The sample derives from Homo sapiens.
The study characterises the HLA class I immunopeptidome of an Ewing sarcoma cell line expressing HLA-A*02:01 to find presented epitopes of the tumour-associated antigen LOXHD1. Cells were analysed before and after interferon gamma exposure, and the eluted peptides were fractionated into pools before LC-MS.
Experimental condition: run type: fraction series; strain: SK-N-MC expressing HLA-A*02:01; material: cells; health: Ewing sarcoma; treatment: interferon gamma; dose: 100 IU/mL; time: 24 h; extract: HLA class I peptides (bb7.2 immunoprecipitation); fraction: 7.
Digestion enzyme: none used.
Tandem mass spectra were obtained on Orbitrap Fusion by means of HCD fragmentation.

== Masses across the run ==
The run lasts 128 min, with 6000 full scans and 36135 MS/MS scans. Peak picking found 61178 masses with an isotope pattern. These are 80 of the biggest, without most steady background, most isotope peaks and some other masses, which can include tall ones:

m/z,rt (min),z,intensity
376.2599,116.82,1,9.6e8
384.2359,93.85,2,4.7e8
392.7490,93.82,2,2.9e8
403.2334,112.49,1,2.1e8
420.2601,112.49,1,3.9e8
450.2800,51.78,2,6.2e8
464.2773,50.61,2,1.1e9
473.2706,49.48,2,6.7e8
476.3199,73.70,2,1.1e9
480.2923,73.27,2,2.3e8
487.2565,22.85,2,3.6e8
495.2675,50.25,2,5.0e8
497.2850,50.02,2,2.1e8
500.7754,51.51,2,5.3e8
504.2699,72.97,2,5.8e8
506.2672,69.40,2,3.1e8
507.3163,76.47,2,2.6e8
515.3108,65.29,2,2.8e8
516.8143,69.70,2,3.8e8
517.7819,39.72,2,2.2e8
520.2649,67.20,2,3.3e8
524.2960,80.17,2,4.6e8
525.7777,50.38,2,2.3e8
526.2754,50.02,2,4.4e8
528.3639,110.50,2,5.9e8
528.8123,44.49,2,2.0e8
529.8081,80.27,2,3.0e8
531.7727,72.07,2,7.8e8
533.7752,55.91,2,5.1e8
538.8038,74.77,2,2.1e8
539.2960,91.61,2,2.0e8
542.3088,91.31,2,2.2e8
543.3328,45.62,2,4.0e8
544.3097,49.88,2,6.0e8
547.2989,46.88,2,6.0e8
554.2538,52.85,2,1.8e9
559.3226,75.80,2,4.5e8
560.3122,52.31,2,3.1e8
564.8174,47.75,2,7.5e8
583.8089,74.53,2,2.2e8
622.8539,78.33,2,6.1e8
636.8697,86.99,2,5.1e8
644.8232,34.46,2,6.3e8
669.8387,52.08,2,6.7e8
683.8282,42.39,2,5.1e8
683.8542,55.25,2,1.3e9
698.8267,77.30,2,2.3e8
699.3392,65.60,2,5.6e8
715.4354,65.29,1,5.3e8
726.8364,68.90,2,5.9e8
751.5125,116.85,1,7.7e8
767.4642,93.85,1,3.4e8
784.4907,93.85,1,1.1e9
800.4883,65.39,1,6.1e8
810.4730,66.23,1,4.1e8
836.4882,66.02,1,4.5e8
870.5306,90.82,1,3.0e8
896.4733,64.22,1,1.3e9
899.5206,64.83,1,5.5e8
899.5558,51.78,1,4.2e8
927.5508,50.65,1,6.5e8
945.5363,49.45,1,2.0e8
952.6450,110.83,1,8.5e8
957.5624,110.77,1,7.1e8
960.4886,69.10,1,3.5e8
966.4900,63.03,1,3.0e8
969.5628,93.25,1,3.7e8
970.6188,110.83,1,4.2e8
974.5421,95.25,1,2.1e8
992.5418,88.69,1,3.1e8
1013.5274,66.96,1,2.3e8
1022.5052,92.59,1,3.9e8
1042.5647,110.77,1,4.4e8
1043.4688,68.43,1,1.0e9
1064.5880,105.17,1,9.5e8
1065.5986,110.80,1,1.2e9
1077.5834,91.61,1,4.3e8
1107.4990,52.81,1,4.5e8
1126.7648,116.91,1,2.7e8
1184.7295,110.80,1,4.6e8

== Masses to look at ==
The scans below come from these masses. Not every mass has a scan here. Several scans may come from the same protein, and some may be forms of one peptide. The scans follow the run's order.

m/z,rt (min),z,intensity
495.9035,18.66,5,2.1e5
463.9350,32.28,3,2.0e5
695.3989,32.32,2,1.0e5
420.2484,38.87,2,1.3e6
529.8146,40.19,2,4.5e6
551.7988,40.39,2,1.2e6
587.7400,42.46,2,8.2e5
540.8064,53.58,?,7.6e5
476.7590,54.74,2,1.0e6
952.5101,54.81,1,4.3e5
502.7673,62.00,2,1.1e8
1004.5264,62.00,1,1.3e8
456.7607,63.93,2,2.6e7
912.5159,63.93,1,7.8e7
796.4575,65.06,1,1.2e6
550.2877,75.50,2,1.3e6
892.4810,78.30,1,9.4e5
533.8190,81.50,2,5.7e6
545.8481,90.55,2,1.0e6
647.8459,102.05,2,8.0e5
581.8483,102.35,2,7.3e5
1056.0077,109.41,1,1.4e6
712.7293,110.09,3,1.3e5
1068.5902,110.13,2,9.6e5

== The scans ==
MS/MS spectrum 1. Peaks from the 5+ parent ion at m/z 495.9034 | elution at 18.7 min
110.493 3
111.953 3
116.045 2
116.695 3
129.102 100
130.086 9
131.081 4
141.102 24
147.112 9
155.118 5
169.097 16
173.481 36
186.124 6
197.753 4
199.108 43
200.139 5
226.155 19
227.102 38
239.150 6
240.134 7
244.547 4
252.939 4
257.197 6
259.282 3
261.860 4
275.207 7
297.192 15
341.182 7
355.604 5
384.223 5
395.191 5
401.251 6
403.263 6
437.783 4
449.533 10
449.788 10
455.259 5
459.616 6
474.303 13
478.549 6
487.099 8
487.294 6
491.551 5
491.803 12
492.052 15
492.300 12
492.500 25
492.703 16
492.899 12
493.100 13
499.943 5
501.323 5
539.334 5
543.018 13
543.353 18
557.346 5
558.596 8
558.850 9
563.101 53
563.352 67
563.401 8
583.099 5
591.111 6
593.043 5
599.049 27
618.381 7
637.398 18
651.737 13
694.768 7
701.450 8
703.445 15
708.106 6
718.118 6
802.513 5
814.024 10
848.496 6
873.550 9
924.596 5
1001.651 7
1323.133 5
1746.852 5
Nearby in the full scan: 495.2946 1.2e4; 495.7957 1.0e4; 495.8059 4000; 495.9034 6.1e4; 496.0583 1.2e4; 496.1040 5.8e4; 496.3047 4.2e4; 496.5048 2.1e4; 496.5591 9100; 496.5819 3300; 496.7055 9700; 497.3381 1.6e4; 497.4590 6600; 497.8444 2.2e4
Interpreted peaks: nothing assigned
Suggested sequence: no peptide assigned

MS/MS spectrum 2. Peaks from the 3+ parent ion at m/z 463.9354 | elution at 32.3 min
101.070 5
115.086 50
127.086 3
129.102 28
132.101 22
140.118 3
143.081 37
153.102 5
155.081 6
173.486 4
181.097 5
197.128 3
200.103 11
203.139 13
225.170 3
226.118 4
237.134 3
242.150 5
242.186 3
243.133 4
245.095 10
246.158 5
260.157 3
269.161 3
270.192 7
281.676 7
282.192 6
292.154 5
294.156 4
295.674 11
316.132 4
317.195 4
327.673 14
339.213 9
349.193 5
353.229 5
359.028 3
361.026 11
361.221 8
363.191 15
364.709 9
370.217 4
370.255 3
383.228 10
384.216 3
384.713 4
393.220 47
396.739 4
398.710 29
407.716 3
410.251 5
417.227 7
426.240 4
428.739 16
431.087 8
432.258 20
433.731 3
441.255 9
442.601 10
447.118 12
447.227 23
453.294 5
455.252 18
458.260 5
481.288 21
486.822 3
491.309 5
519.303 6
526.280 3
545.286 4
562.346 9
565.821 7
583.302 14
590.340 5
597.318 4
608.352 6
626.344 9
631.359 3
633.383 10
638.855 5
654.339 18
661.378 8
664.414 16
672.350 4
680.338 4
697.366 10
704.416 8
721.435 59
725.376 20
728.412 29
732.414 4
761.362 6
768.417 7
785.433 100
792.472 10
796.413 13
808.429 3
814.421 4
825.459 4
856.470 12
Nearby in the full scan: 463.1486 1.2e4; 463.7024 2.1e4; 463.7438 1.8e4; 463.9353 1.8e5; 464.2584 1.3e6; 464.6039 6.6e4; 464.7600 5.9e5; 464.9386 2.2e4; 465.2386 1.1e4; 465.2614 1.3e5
Interpreted peaks: 132.10: y1; 260.16: y2; 270.19: b2; 417.23: b3; 545.29: b4; 761.36: b6; 565.82: b9^2; 242.15: y2-H2O; 243.13: y2-NH3; 127.09: b2-NH3^2; 353.23: b3-CH4SO; 481.29: b4-CH4SO; 697.37: b6-CH4SO; 825.46: b7-CH4SO; 442.60: precursor-CH4SO^3; 458.26: precursor-NH3^3; 101.07: imm Q
Suggested sequence: RLM[Oxidation]QTDKLKQL [90%]

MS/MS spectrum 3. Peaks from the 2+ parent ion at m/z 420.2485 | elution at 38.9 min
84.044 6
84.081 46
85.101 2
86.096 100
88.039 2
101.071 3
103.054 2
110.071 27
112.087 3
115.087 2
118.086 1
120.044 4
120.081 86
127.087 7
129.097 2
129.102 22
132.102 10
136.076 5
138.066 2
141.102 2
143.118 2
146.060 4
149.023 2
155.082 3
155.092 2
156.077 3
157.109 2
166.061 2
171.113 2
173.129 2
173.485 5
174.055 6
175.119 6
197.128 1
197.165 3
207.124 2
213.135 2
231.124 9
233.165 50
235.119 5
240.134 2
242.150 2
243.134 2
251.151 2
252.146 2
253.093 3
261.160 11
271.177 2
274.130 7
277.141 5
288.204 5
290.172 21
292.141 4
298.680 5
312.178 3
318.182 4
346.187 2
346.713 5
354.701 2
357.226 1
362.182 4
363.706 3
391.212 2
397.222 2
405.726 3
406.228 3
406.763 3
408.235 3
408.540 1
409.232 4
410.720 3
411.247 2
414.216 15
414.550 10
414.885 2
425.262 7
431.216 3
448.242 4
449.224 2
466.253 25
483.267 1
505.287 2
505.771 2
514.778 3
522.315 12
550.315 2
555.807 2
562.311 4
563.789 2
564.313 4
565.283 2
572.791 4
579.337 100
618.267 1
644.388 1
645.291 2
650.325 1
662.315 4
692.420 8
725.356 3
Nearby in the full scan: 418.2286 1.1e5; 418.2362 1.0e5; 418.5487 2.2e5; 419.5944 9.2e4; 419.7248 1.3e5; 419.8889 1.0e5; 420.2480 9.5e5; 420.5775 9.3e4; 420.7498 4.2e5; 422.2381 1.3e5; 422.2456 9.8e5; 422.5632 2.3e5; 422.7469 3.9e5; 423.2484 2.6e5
Interpreted peaks: 132.10: y1; 288.20: y2; 425.26: y3; 522.32: y4; 579.34: y5; 290.17: y5^2; 692.42: y6; 346.71: y6^2; 261.16: b2; 318.18: b3; 354.70: b6^2; 271.18: y2-NH3; 408.24: y3-NH3; 505.29: y4-NH3; 562.31: y5-NH3; 397.22: b4-H2O; 346.19: b6-NH3^2; 233.17: a2; 411.25: precursor-H2O^2; 127.09: int GP-CO; 143.12: int IG-CO; 155.08: int GP; 171.11: int IG; 207.12: int PH-CO; 235.12: int PH; 292.14: int GPH; 448.24: int GPHR; 86.10: imm L/I; 110.07: imm H; 112.09: imm R-NH3; 120.08: imm F
Suggested sequence: FIGPHRI [90%]

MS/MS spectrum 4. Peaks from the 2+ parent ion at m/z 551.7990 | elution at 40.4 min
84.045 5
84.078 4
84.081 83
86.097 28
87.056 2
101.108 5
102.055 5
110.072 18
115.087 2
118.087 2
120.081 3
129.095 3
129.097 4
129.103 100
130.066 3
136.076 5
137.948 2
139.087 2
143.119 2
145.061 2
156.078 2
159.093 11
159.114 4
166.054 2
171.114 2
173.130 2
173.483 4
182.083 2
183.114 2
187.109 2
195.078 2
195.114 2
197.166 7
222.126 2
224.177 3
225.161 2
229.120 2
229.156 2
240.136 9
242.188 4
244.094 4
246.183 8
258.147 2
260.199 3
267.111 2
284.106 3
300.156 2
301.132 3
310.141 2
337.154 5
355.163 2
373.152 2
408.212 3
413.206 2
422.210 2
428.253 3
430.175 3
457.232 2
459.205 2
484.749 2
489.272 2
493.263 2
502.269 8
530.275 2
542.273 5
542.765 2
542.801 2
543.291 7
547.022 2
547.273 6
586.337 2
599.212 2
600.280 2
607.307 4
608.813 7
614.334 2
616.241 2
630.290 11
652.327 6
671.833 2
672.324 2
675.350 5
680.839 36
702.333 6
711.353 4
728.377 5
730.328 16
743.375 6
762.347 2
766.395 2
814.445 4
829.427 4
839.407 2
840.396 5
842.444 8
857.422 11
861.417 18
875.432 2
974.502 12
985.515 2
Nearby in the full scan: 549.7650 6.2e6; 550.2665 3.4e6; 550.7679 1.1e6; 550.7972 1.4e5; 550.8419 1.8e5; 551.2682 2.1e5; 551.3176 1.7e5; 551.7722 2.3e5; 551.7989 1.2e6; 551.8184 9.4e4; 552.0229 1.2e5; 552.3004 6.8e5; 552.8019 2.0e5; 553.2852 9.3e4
Interpreted peaks: 118.09: y1; 246.18: y2; 489.27: y4; 675.35: y5; 861.42: y7; 974.50: y8; 242.19: b2; 428.25: b4; 614.33: b5; 728.38: b6; 857.42: b7; 985.52: b8; 493.26: b8^2; 229.16: y2-NH3; 422.21: y7-H2O^2; 224.18: b2-H2O; 225.16: b2-NH3; 711.35: b6-NH3; 839.41: b7-H2O; 840.40: b7-NH3; 484.75: b8-NH3^2; 101.11: a1; 586.34: a5; 829.43: a7; 542.80: precursor-H2O^2; 543.29: precursor-NH3^2; 300.16: int LGE; 373.15: int GEW; 430.18: int EWN; 84.05: imm E-H2O; 84.08: imm K-NH3; 86.10: imm L/I; 87.06: imm N; 102.06: imm E; 159.09: imm W
Suggested sequence: KLGEWNEKV [99%]

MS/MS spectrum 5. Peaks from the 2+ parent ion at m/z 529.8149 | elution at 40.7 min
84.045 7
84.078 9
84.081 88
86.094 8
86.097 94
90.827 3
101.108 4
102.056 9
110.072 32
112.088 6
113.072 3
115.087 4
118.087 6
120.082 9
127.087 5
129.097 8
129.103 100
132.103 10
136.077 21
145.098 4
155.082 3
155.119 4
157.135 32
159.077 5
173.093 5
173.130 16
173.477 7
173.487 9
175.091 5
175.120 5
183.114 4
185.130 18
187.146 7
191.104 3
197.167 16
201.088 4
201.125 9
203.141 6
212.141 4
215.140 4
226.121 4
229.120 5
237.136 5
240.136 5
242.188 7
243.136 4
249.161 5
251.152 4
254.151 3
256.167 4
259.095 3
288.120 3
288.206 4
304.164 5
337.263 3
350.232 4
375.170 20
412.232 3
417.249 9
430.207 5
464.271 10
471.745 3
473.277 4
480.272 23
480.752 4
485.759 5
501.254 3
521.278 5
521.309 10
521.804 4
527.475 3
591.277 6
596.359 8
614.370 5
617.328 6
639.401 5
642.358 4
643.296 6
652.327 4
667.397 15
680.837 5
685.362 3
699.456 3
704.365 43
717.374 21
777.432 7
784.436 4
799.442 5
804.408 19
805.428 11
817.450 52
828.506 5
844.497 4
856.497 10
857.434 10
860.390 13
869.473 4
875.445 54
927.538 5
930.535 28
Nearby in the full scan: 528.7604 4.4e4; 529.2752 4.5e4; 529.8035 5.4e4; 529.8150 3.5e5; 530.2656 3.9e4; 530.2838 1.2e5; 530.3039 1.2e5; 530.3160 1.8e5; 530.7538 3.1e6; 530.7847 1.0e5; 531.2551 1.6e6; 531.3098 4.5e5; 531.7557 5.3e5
Interpreted peaks: 132.10: y1; 288.21: y2; 417.25: y3; 617.33: y5; 704.37: y6; 817.45: y7; 930.54: y8; 242.19: b2; 927.54: b8; 464.27: b8^2; 799.44: y7-H2O; 337.26: b3-H2O; 101.11: a1; 521.31: precursor-NH3^2; 288.12: int SAE; 84.05: imm E-H2O; 84.08: imm K-NH3; 86.10: imm L/I; 102.06: imm E; 112.09: imm R-NH3
Suggested sequence: KLLSAEERI [98%]

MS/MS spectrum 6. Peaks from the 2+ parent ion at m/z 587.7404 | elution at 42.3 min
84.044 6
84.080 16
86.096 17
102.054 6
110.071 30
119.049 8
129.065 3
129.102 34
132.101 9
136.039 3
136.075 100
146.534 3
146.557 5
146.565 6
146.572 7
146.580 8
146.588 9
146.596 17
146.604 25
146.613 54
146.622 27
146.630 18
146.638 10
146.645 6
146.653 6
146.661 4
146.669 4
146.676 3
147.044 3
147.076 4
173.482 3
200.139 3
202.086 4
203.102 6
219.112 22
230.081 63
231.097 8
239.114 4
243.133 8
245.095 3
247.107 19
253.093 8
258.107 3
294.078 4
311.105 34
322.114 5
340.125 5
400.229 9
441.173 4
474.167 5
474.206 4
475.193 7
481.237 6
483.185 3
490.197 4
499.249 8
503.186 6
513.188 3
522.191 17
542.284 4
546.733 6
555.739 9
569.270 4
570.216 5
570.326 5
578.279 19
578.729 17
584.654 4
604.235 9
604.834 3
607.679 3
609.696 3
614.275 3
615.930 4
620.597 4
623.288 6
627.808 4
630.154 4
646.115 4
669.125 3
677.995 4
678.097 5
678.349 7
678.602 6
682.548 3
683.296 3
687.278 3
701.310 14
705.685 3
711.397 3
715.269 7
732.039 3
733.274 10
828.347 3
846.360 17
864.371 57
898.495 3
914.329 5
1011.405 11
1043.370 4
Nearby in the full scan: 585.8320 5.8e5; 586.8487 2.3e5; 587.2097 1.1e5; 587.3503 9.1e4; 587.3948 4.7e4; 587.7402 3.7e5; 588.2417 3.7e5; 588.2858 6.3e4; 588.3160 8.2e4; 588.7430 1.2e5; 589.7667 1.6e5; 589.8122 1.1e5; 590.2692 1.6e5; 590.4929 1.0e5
Interpreted peaks: 132.10: y1; 499.25: y4; 614.28: y5; 701.31: y6; 864.37: y7; 1011.41: y8; 311.11: b2; 474.17: b3; 914.33: b7; 1043.37: b8; 522.19: b8^2; 243.13: y2-H2O; 481.24: y4-H2O; 683.30: y6-H2O; 846.36: y7-H2O; 247.11: b2-CH4SO; 513.19: b8-H2O^2; 555.74: precursor-CH4SO^2; 578.73: precursor-H2O^2; 322.11: int SDH-H2O; 340.13: int SDH; 441.17: int SDHT; 483.19: int DHTE; 503.19: int YSDH; 84.04: imm E-H2O; 86.10: imm L/I; 102.05: imm E; 110.07: imm H; 136.08: imm Y
Suggested sequence: YM[Oxidation]YSDHTEL [99%]

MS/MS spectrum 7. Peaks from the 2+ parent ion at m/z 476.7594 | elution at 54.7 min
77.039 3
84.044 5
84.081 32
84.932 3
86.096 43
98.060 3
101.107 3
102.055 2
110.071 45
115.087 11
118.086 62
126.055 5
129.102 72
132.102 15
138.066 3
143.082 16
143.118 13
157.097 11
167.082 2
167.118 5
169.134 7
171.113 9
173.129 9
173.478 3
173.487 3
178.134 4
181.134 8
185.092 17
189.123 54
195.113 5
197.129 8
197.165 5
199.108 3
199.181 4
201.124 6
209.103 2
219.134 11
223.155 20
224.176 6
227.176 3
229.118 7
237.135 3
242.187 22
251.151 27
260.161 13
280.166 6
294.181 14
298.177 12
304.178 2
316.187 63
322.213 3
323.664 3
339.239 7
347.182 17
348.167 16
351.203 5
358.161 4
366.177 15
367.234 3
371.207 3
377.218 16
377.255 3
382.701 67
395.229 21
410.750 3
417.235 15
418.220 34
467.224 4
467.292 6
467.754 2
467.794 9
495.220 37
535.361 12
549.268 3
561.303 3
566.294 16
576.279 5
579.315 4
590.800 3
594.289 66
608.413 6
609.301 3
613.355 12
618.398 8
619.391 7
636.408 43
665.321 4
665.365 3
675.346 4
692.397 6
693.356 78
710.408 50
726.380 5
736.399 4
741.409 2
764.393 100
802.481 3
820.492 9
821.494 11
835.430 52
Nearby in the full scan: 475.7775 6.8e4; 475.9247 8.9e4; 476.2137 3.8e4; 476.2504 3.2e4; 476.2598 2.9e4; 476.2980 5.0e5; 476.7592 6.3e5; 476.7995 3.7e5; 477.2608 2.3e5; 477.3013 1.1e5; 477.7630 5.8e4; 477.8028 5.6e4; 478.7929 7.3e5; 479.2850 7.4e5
Interpreted peaks: 118.09: y1; 189.12: y2; 260.16: y3; 251.15: b2; 366.18: b3; 495.22: b4; 594.29: b5; 693.36: b6; 347.18: b6^2; 764.39: b7; 382.70: b7^2; 835.43: b8; 418.22: b8^2; 171.11: y2-H2O; 348.17: b3-H2O; 576.28: b5-H2O; 675.35: b6-H2O; 223.16: a2; 467.22: a4; 566.29: a5; 665.37: a6; 736.40: a7; 467.75: precursor-H2O^2; 115.09: int AA-CO; 143.08: int AA; 201.12: int LD-CO; 229.12: int LD; 358.16: int LDE; 84.04: imm E-H2O; 86.10: imm L/I; 102.06: imm E; 110.07: imm H
Suggested sequence: HLDEVVAAV [99%]
Likely also present: KIPPVTPSI/2 at m/z 476.30, with 132.10: y1; 219.13: y2; 242.19: b2; 316.19: y3; 339.24: b3; 417.24: y4; 535.36: b5; 613.36: y6; 636.41: b6; 710.41: y7; 820.49: b8

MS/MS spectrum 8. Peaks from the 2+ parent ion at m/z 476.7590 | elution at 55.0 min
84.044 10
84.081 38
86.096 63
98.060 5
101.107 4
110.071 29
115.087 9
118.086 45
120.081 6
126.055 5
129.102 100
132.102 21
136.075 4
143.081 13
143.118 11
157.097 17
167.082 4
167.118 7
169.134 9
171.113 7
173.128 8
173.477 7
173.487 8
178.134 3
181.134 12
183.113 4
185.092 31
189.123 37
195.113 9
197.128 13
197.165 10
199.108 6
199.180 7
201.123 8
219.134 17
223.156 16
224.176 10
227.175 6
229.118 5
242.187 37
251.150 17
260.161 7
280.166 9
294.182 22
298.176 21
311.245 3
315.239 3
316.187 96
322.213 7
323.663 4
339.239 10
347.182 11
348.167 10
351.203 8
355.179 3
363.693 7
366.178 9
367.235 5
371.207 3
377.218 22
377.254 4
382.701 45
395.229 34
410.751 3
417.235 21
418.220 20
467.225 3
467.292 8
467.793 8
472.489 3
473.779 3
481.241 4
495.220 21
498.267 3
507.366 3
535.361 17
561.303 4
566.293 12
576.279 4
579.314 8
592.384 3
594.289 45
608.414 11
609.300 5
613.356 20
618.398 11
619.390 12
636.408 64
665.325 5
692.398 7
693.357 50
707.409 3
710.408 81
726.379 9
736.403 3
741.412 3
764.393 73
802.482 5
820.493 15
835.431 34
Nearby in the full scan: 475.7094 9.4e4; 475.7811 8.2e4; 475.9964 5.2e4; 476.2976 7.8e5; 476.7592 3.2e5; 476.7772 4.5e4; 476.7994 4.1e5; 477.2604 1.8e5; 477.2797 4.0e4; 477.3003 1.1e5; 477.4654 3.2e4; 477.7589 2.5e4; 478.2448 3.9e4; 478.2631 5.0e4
The same precursor as scan 7 and at about the same time. Shared peaks include that scan's b6^2, b7, b7^2, b8, b8^2, y1, y2 and y3.
Interpreted peaks: 118.09: y1; 189.12: y2; 260.16: y3; 251.15: b2; 366.18: b3; 495.22: b4; 594.29: b5; 693.36: b6; 347.18: b6^2; 764.39: b7; 382.70: b7^2; 835.43: b8; 418.22: b8^2; 171.11: y2-H2O; 348.17: b3-H2O; 576.28: b5-H2O; 223.16: a2; 467.23: a4; 566.29: a5; 736.40: a7; 84.04: imm E-H2O; 86.10: imm L/I; 110.07: imm H
Suggested sequence: HLDEVVAAV [99%]
Likely also present: KIPPVTPSI/2 at m/z 476.30, with 132.10: y1; 219.13: y2; 242.19: b2; 316.19: y3; 339.24: b3; 417.24: y4; 535.36: b5; 613.36: y6; 636.41: b6; 710.41: y7; 820.49: b8

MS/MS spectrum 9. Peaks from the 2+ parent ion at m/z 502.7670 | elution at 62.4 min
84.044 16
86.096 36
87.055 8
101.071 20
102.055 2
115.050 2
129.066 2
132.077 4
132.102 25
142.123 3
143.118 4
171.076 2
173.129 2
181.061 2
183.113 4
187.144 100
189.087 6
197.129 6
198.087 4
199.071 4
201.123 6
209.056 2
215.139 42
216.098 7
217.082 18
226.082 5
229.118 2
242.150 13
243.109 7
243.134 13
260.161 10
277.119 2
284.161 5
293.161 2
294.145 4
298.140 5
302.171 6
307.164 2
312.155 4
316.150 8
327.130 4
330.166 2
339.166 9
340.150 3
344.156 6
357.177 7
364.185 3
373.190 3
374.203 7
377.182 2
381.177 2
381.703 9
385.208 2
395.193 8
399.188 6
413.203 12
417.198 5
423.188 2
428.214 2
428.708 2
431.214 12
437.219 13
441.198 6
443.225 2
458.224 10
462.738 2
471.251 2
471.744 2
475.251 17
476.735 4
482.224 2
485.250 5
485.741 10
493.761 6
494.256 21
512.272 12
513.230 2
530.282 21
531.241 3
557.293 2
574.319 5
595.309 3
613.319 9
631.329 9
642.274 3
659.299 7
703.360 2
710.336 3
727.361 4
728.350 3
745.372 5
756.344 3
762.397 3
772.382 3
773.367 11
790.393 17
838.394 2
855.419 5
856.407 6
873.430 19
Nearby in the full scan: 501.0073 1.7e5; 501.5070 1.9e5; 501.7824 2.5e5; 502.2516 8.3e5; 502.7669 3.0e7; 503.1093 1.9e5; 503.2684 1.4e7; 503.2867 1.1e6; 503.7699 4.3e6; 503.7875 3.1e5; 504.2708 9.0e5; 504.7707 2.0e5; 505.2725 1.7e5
Interpreted peaks: 132.10: y1; 260.16: y2; 374.20: y3; 475.25: y4; 574.32: y5; 703.36: y6; 790.39: y7; 215.14: b2; 302.17: b3; 431.21: b4; 530.28: b5; 631.33: b6; 745.37: b7; 873.43: b8; 242.15: y2-H2O; 243.13: y2-NH3; 357.18: y3-NH3; 458.22: y4-NH3; 557.29: y5-NH3; 772.38: y7-H2O; 773.37: y7-NH3; 197.13: b2-H2O; 284.16: b3-H2O; 413.20: b4-H2O; 512.27: b5-H2O; 613.32: b6-H2O; 727.36: b7-H2O; 728.35: b7-NH3; 855.42: b8-H2O; 856.41: b8-NH3; 187.14: a2; 493.76: precursor-H2O^2; 494.26: precursor-NH3^2; 173.13: int LS-CO; 183.11: int LS-H2O; 189.09: int SE-CO; 198.09: int TN-H2O; 199.07: int SE-H2O; 201.12: int LS; 216.10: int TN; 217.08: int SE; 229.12: int EV; 243.11: int NQ; 298.14: int SEV-H2O; 312.16: int LSE-H2O; 316.15: int SEV; 330.17: int LSE; 344.16: int TNQ; 417.20: int SEVT; 443.23: int VTNQ; 84.04: imm E-H2O; 86.10: imm L/I; 87.06: imm N; 101.07: imm Q; 102.06: imm E
Suggested sequence: TLSEVTNQL [99%]

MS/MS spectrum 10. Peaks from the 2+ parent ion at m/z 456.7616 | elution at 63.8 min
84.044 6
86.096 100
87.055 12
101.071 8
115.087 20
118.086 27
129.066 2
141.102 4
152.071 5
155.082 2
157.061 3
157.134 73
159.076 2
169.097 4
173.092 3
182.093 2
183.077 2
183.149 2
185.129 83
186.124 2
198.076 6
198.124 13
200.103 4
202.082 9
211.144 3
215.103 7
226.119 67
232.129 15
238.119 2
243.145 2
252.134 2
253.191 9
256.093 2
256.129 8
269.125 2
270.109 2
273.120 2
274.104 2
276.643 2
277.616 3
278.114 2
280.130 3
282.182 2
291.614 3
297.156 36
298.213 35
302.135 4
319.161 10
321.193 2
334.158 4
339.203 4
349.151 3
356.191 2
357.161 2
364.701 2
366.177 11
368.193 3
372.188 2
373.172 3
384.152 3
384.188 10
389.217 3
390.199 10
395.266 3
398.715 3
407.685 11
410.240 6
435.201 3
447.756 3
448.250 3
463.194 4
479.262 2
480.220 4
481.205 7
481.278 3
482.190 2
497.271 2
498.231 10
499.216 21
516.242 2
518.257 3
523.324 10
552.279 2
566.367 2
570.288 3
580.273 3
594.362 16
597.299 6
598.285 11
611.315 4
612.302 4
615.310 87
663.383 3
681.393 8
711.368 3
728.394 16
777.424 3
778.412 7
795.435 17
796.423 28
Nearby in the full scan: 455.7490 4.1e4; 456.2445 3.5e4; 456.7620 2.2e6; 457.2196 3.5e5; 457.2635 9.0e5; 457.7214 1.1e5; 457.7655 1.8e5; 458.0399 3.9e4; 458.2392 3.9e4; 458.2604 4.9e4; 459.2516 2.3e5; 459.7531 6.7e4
Interpreted peaks: 118.09: y1; 232.13: y2; 319.16: y3; 390.20: y4; 518.26: y5; 615.31: y6; 728.39: y7; 185.13: b2; 298.21: b3; 395.27: b4; 523.32: b5; 594.36: b6; 681.39: b7; 795.44: b8; 215.10: y2-NH3; 302.14: y3-NH3; 372.19: y4-H2O; 373.17: y4-NH3; 597.30: y6-H2O; 598.29: y6-NH3; 711.37: y7-NH3; 663.38: b7-H2O; 777.42: b8-H2O; 778.41: b8-NH3; 157.13: a2; 566.37: a6; 447.76: precursor-H2O^2; 448.25: precursor-NH3^2; 159.08: int AS; 183.15: int LP-CO; 198.12: int PQ-CO; 200.10: int QA; 202.08: int SN; 211.14: int LP; 226.12: int PQ; 273.12: int ASN; 297.16: int PQA; 339.20: int LPQ; 384.19: int PQAS; 410.24: int LPQA; 498.23: int PQASN; 84.04: imm Q-NH3; 86.10: imm L/I; 87.06: imm N; 101.07: imm Q
Suggested sequence: ALLPQASNV [99%]

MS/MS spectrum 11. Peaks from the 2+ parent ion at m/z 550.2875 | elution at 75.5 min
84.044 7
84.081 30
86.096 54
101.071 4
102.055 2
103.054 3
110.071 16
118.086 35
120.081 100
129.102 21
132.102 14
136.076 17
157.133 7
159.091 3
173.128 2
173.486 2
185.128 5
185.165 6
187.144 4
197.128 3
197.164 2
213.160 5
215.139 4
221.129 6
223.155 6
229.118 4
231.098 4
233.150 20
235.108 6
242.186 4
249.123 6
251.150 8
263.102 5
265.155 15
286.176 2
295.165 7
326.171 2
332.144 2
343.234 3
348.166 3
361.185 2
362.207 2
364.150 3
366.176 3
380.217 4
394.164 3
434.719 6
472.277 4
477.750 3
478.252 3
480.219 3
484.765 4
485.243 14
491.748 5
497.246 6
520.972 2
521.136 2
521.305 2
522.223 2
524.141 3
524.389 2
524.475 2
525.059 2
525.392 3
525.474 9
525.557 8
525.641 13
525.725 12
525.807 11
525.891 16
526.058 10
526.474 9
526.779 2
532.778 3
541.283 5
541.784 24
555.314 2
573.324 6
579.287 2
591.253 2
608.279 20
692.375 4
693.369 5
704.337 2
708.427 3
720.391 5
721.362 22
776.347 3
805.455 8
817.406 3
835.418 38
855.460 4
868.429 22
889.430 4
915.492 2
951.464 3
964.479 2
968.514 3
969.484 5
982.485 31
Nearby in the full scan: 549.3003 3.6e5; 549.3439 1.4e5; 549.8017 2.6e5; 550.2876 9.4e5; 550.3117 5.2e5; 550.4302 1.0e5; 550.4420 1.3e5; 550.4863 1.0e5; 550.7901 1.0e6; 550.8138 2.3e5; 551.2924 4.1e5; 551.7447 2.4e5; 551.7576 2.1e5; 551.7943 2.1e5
Interpreted peaks: 118.09: y1; 265.16: y2; 242.19: b2; 343.23: b3; 472.28: b4; 573.32: b5; 720.39: b6; 835.42: b7; 982.49: b8; 491.75: b8^2; 555.31: b5-H2O; 817.41: b7-H2O; 964.48: b8-H2O; 541.28: precursor-H2O^2; 332.14: int TET; 364.15: int TFD; 84.04: imm E-H2O; 84.08: imm K-NH3; 86.10: imm L/I; 102.06: imm E; 120.08: imm F
Suggested sequence: KLTETFDFV [99%]
Likely also present: ALEQHILYL/2 at m/z 550.31, with 132.10: y1; 185.13: b2; 295.17: y2; 579.29: b5; 692.38: b6; 805.46: b7; 915.49: y7; 968.51: b8

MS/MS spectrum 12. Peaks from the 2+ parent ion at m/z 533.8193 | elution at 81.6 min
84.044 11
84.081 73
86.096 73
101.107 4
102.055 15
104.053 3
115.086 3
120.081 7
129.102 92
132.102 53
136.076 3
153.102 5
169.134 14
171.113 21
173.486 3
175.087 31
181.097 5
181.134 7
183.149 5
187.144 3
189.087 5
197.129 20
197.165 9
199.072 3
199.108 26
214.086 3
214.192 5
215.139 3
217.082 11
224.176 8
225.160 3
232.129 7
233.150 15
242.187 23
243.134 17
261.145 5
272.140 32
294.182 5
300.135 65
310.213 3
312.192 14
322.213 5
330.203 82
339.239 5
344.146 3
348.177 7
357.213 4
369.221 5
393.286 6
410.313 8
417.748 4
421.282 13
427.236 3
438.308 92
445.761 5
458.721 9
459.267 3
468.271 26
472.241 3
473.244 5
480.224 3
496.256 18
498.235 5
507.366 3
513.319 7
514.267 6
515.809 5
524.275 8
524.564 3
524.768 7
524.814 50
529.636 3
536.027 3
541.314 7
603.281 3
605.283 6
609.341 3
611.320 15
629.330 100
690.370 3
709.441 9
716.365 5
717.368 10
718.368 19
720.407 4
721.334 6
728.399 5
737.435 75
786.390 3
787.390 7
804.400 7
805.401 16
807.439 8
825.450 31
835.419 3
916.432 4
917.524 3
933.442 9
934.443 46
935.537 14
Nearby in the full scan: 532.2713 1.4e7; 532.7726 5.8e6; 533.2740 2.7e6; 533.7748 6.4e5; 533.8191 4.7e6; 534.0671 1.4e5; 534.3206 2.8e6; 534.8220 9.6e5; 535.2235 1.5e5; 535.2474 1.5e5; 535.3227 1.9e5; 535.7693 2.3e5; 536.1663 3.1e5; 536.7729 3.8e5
Interpreted peaks: nothing assigned
Suggested sequence: no reliable match

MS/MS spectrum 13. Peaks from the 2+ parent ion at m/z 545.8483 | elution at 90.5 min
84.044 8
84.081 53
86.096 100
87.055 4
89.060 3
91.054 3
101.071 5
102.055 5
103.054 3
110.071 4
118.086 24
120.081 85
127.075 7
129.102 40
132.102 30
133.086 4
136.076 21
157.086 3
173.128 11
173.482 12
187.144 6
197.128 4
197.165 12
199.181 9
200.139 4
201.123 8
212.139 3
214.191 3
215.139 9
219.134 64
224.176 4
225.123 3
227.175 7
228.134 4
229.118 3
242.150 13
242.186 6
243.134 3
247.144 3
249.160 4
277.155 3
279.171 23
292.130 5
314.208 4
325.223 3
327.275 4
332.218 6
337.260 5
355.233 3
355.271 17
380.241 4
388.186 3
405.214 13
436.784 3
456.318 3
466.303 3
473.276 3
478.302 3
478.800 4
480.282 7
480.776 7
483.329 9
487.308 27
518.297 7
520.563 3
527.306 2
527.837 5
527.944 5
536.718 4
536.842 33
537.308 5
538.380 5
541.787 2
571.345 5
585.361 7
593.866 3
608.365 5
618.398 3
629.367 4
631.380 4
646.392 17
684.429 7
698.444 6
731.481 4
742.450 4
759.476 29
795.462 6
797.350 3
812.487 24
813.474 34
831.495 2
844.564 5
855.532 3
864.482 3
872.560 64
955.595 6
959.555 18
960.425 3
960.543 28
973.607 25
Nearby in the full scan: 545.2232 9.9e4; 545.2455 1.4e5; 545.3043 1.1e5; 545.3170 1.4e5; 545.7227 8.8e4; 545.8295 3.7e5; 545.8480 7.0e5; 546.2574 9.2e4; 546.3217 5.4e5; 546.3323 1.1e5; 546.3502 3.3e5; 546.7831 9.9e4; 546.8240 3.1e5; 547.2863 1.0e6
Interpreted peaks: 118.09: y1; 219.13: y2; 332.22: y3; 608.37: y5; 242.19: b2; 355.27: b3; 483.33: b4; 646.39: b5; 759.48: b6; 380.24: b6^2; 872.56: b7; 436.78: b7^2; 973.61: b8; 487.31: b8^2; 201.12: y2-H2O; 314.21: y3-H2O; 831.50: y7-H2O; 224.18: b2-H2O; 337.26: b3-H2O; 466.30: b4-NH3; 629.37: b5-NH3; 742.45: b6-NH3; 855.53: b7-NH3; 955.60: b8-H2O; 478.30: b8-H2O^2; 214.19: a2; 327.28: a3; 618.40: a5; 731.48: a6; 844.56: a7; 536.84: precursor-H2O^2; 187.14: int LT-CO; 197.13: int LT-H2O; 199.18: int IL-CO; 215.14: int LT; 227.18: int IL; 242.15: int LQ; 249.16: int YL-CO; 277.16: int YL; 292.13: int QY; 355.23: int ILQ; 405.21: int LQY; 518.30: int ILQY; 84.04: imm Q-NH3; 84.08: imm K-NH3; 86.10: imm L/I; 101.07: imm Q; 136.08: imm Y
Suggested sequence: KILQYLLTV [99%]
Likely also present: KLLTELNFL/2 at m/z 545.83, with 132.10: y1; 279.17: y2; 456.32: b4; 585.36: b5; 698.44: b6; 812.49: b7; 959.56: b8

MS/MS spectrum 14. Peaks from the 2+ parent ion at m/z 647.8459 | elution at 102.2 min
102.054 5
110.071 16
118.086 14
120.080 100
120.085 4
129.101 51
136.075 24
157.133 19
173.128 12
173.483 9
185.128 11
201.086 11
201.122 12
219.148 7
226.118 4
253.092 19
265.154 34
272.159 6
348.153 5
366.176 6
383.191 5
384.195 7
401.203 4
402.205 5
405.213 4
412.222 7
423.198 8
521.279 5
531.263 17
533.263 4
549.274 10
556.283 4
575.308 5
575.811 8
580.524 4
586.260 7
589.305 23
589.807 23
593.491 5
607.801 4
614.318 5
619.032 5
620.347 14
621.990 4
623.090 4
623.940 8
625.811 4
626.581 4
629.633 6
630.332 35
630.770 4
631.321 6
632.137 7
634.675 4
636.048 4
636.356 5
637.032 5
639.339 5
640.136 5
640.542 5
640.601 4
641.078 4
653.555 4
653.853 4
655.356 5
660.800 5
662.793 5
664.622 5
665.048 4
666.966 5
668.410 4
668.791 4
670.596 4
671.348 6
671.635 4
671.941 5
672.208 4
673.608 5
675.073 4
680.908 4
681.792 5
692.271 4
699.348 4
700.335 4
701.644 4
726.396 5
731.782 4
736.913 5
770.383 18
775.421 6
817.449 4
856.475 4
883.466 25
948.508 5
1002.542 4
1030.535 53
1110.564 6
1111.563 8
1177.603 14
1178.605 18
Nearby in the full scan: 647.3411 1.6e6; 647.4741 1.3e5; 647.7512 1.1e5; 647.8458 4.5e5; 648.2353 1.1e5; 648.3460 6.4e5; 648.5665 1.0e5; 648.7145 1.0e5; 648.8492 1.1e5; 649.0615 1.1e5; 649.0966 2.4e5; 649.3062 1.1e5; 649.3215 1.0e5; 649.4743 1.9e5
Interpreted peaks: 118.09: y1; 265.15: y2; 412.22: y3; 1110.56: y9; 185.13: b2; 405.21: b4; 655.36: b6; 770.38: b7; 883.47: b8; 1030.54: b9; 1177.60: b10; 589.31: b10^2; 157.13: a2; 1002.54: a9; 366.18: int IHD; 423.20: int GIHD; 110.07: imm H; 120.08: imm F; 136.08: imm Y; 589.81: b10^2+i; 1111.56: y9+i; 1178.61: b10+i
Suggested sequence: ALYGIHDIFFV [99%]

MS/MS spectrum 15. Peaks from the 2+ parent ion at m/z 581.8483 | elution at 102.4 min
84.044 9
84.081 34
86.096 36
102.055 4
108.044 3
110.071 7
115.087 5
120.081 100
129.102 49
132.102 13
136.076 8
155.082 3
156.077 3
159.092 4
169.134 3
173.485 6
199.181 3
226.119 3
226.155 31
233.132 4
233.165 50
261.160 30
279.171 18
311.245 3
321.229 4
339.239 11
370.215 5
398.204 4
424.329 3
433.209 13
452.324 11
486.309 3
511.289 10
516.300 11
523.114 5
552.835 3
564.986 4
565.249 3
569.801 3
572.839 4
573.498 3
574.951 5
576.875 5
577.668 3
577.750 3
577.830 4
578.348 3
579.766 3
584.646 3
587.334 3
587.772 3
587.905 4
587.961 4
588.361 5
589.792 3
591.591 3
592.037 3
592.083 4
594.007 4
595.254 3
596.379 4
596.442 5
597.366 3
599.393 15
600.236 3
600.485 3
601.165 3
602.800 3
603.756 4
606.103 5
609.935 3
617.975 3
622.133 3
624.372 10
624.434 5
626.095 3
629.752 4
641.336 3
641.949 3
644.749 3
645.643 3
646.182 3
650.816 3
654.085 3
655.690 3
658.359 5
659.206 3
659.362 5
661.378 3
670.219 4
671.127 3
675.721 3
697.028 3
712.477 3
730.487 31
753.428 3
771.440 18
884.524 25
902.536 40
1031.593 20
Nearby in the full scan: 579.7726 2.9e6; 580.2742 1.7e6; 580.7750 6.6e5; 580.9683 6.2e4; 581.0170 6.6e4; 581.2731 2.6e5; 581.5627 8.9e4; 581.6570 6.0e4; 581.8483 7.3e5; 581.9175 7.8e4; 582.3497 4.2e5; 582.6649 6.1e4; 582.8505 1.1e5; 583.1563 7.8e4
Interpreted peaks: 132.10: y1; 279.17: y2; 730.49: y6; 902.54: y8; 261.16: b2; 433.21: b4; 658.36: b6; 771.44: b7; 884.52: b8; 1031.59: b9; 516.30: b9^2; 641.34: b6-NH3; 753.43: b7-H2O; 233.17: a2; 572.84: precursor-H2O^2; 226.16: int PK; 339.24: int PKI; 398.20: int GDPK; 452.32: int PKIL; 599.39: int PKILF; 84.08: imm K-NH3; 86.10: imm L/I; 120.08: imm F
Suggested sequence: FLGDPKILFL [99%]

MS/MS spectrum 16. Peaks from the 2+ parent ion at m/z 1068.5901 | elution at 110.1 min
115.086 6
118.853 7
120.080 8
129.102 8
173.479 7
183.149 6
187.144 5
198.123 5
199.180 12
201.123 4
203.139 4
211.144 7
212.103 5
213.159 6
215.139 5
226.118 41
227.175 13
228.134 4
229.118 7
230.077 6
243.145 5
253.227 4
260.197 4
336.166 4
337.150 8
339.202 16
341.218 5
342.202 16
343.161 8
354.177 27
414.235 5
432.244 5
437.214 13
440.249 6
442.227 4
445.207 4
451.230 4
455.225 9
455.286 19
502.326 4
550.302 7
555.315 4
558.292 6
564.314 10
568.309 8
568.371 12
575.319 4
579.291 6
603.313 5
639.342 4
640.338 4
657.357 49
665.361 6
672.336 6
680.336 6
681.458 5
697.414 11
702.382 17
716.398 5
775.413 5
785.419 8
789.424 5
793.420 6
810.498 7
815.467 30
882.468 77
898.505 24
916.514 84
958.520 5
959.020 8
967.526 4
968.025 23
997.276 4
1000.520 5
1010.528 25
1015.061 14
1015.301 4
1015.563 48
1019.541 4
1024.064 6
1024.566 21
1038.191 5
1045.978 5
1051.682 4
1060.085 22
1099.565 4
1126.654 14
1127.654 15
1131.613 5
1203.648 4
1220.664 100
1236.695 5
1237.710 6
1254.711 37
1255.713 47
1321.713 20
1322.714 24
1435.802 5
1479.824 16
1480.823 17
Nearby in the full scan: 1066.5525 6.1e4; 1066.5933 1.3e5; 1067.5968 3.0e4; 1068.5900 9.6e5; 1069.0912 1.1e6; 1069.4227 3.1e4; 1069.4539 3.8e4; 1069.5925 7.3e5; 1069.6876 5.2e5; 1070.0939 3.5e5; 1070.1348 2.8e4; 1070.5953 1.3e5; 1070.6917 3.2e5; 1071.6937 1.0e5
Interpreted peaks: 203.14: y2; 432.24: y4; 657.36: y6; 785.42: y7; 882.47: y8; 1010.53: y9; 1220.66: y11; 1321.71: y12; 213.16: b2; 702.38: b7; 815.47: b8; 916.51: b9; 1126.65: b11; 1254.71: b12; 1479.82: b14; 414.24: y4-H2O; 639.34: y6-H2O; 1203.65: y11-NH3; 898.51: b9-H2O; 1236.70: b12-H2O; 1060.09: precursor-NH3^2; 183.15: int PL-CO; 187.14: int LT-CO; 198.12: int QP-CO; 199.18: int LL-CO; 211.14: int PL; 215.14: int LT; 226.12: int QP; 227.18: int LL; 228.13: int GGL; 230.08: int DGG; 339.20: int PLQ; 341.22: int GGLL; 343.16: int DGGL; 354.18: int QPQ; 440.25: int TPLQ; 451.23: int QPQP; 455.23: int PQQT; 564.31: int PLQPQ; 568.31: int PQQTL; 579.29: int PQPQQ; 680.34: int PQPQQT; 120.08: imm F; 1127.65: b11+i; 1255.71: b12+i; 1322.71: y12+i; 1480.82: b14+i
Suggested sequence: VLFDGGLLTPLQPQPQQTLA [99%]

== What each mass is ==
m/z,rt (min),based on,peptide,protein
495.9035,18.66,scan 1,unknown,-
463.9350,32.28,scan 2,RLM[Oxidation]QTDKLKQL,CCP110
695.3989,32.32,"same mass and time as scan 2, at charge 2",RLM[Oxidation]QTDKLKQL,CCP110
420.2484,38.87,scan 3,FIGPHRI,-
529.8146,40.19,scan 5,KLLSAEERI,SEPTIN5
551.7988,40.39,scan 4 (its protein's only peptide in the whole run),KLGEWNEKV,TPD52L2 (rests on one peptide)
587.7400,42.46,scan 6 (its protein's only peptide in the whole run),YM[Oxidation]YSDHTEL,ABTB1 (rests on one peptide)
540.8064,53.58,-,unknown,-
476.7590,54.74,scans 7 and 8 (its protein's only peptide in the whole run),HLDEVVAAV,TTC23 (rests on one peptide)
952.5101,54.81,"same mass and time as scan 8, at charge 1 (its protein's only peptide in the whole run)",HLDEVVAAV,TTC23 (rests on one peptide)
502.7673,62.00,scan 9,TLSEVTNQL,SIK2
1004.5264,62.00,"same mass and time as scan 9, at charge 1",TLSEVTNQL,SIK2
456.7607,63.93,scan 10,ALLPQASNV,SIK2
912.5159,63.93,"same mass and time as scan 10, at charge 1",ALLPQASNV,SIK2
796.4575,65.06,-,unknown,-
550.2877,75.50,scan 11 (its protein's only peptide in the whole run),KLTETFDFV,MTERF3 (rests on one peptide)
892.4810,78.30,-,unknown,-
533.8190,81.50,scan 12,unknown,-
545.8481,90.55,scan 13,KILQYLLTV,RASGEF1B
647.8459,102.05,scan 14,ALYGIHDIFFV,CCP110
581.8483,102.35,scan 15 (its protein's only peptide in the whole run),FLGDPKILFL,G6PC3 (rests on one peptide)
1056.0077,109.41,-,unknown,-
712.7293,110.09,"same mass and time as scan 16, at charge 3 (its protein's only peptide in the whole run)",VLFDGGLLTPLQPQPQQTLA,CDH12 (rests on one peptide)
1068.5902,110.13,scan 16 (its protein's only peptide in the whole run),VLFDGGLLTPLQPQPQQTLA,CDH12 (rests on one peptide)

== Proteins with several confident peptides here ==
- Scans 2 and 14: 2 peptides of Centriolar coiled-coil protein of 110 kDa (CCP110, O43303). These scans cover residues 813-823 and 866-876 of its 1012 residues.
- Scans 9 and 10: 2 peptides of Serine/threonine-protein kinase SIK2 (SIK2, Q9H0K1). These scans cover residues 388-396 and 484-492 of its 926 residues.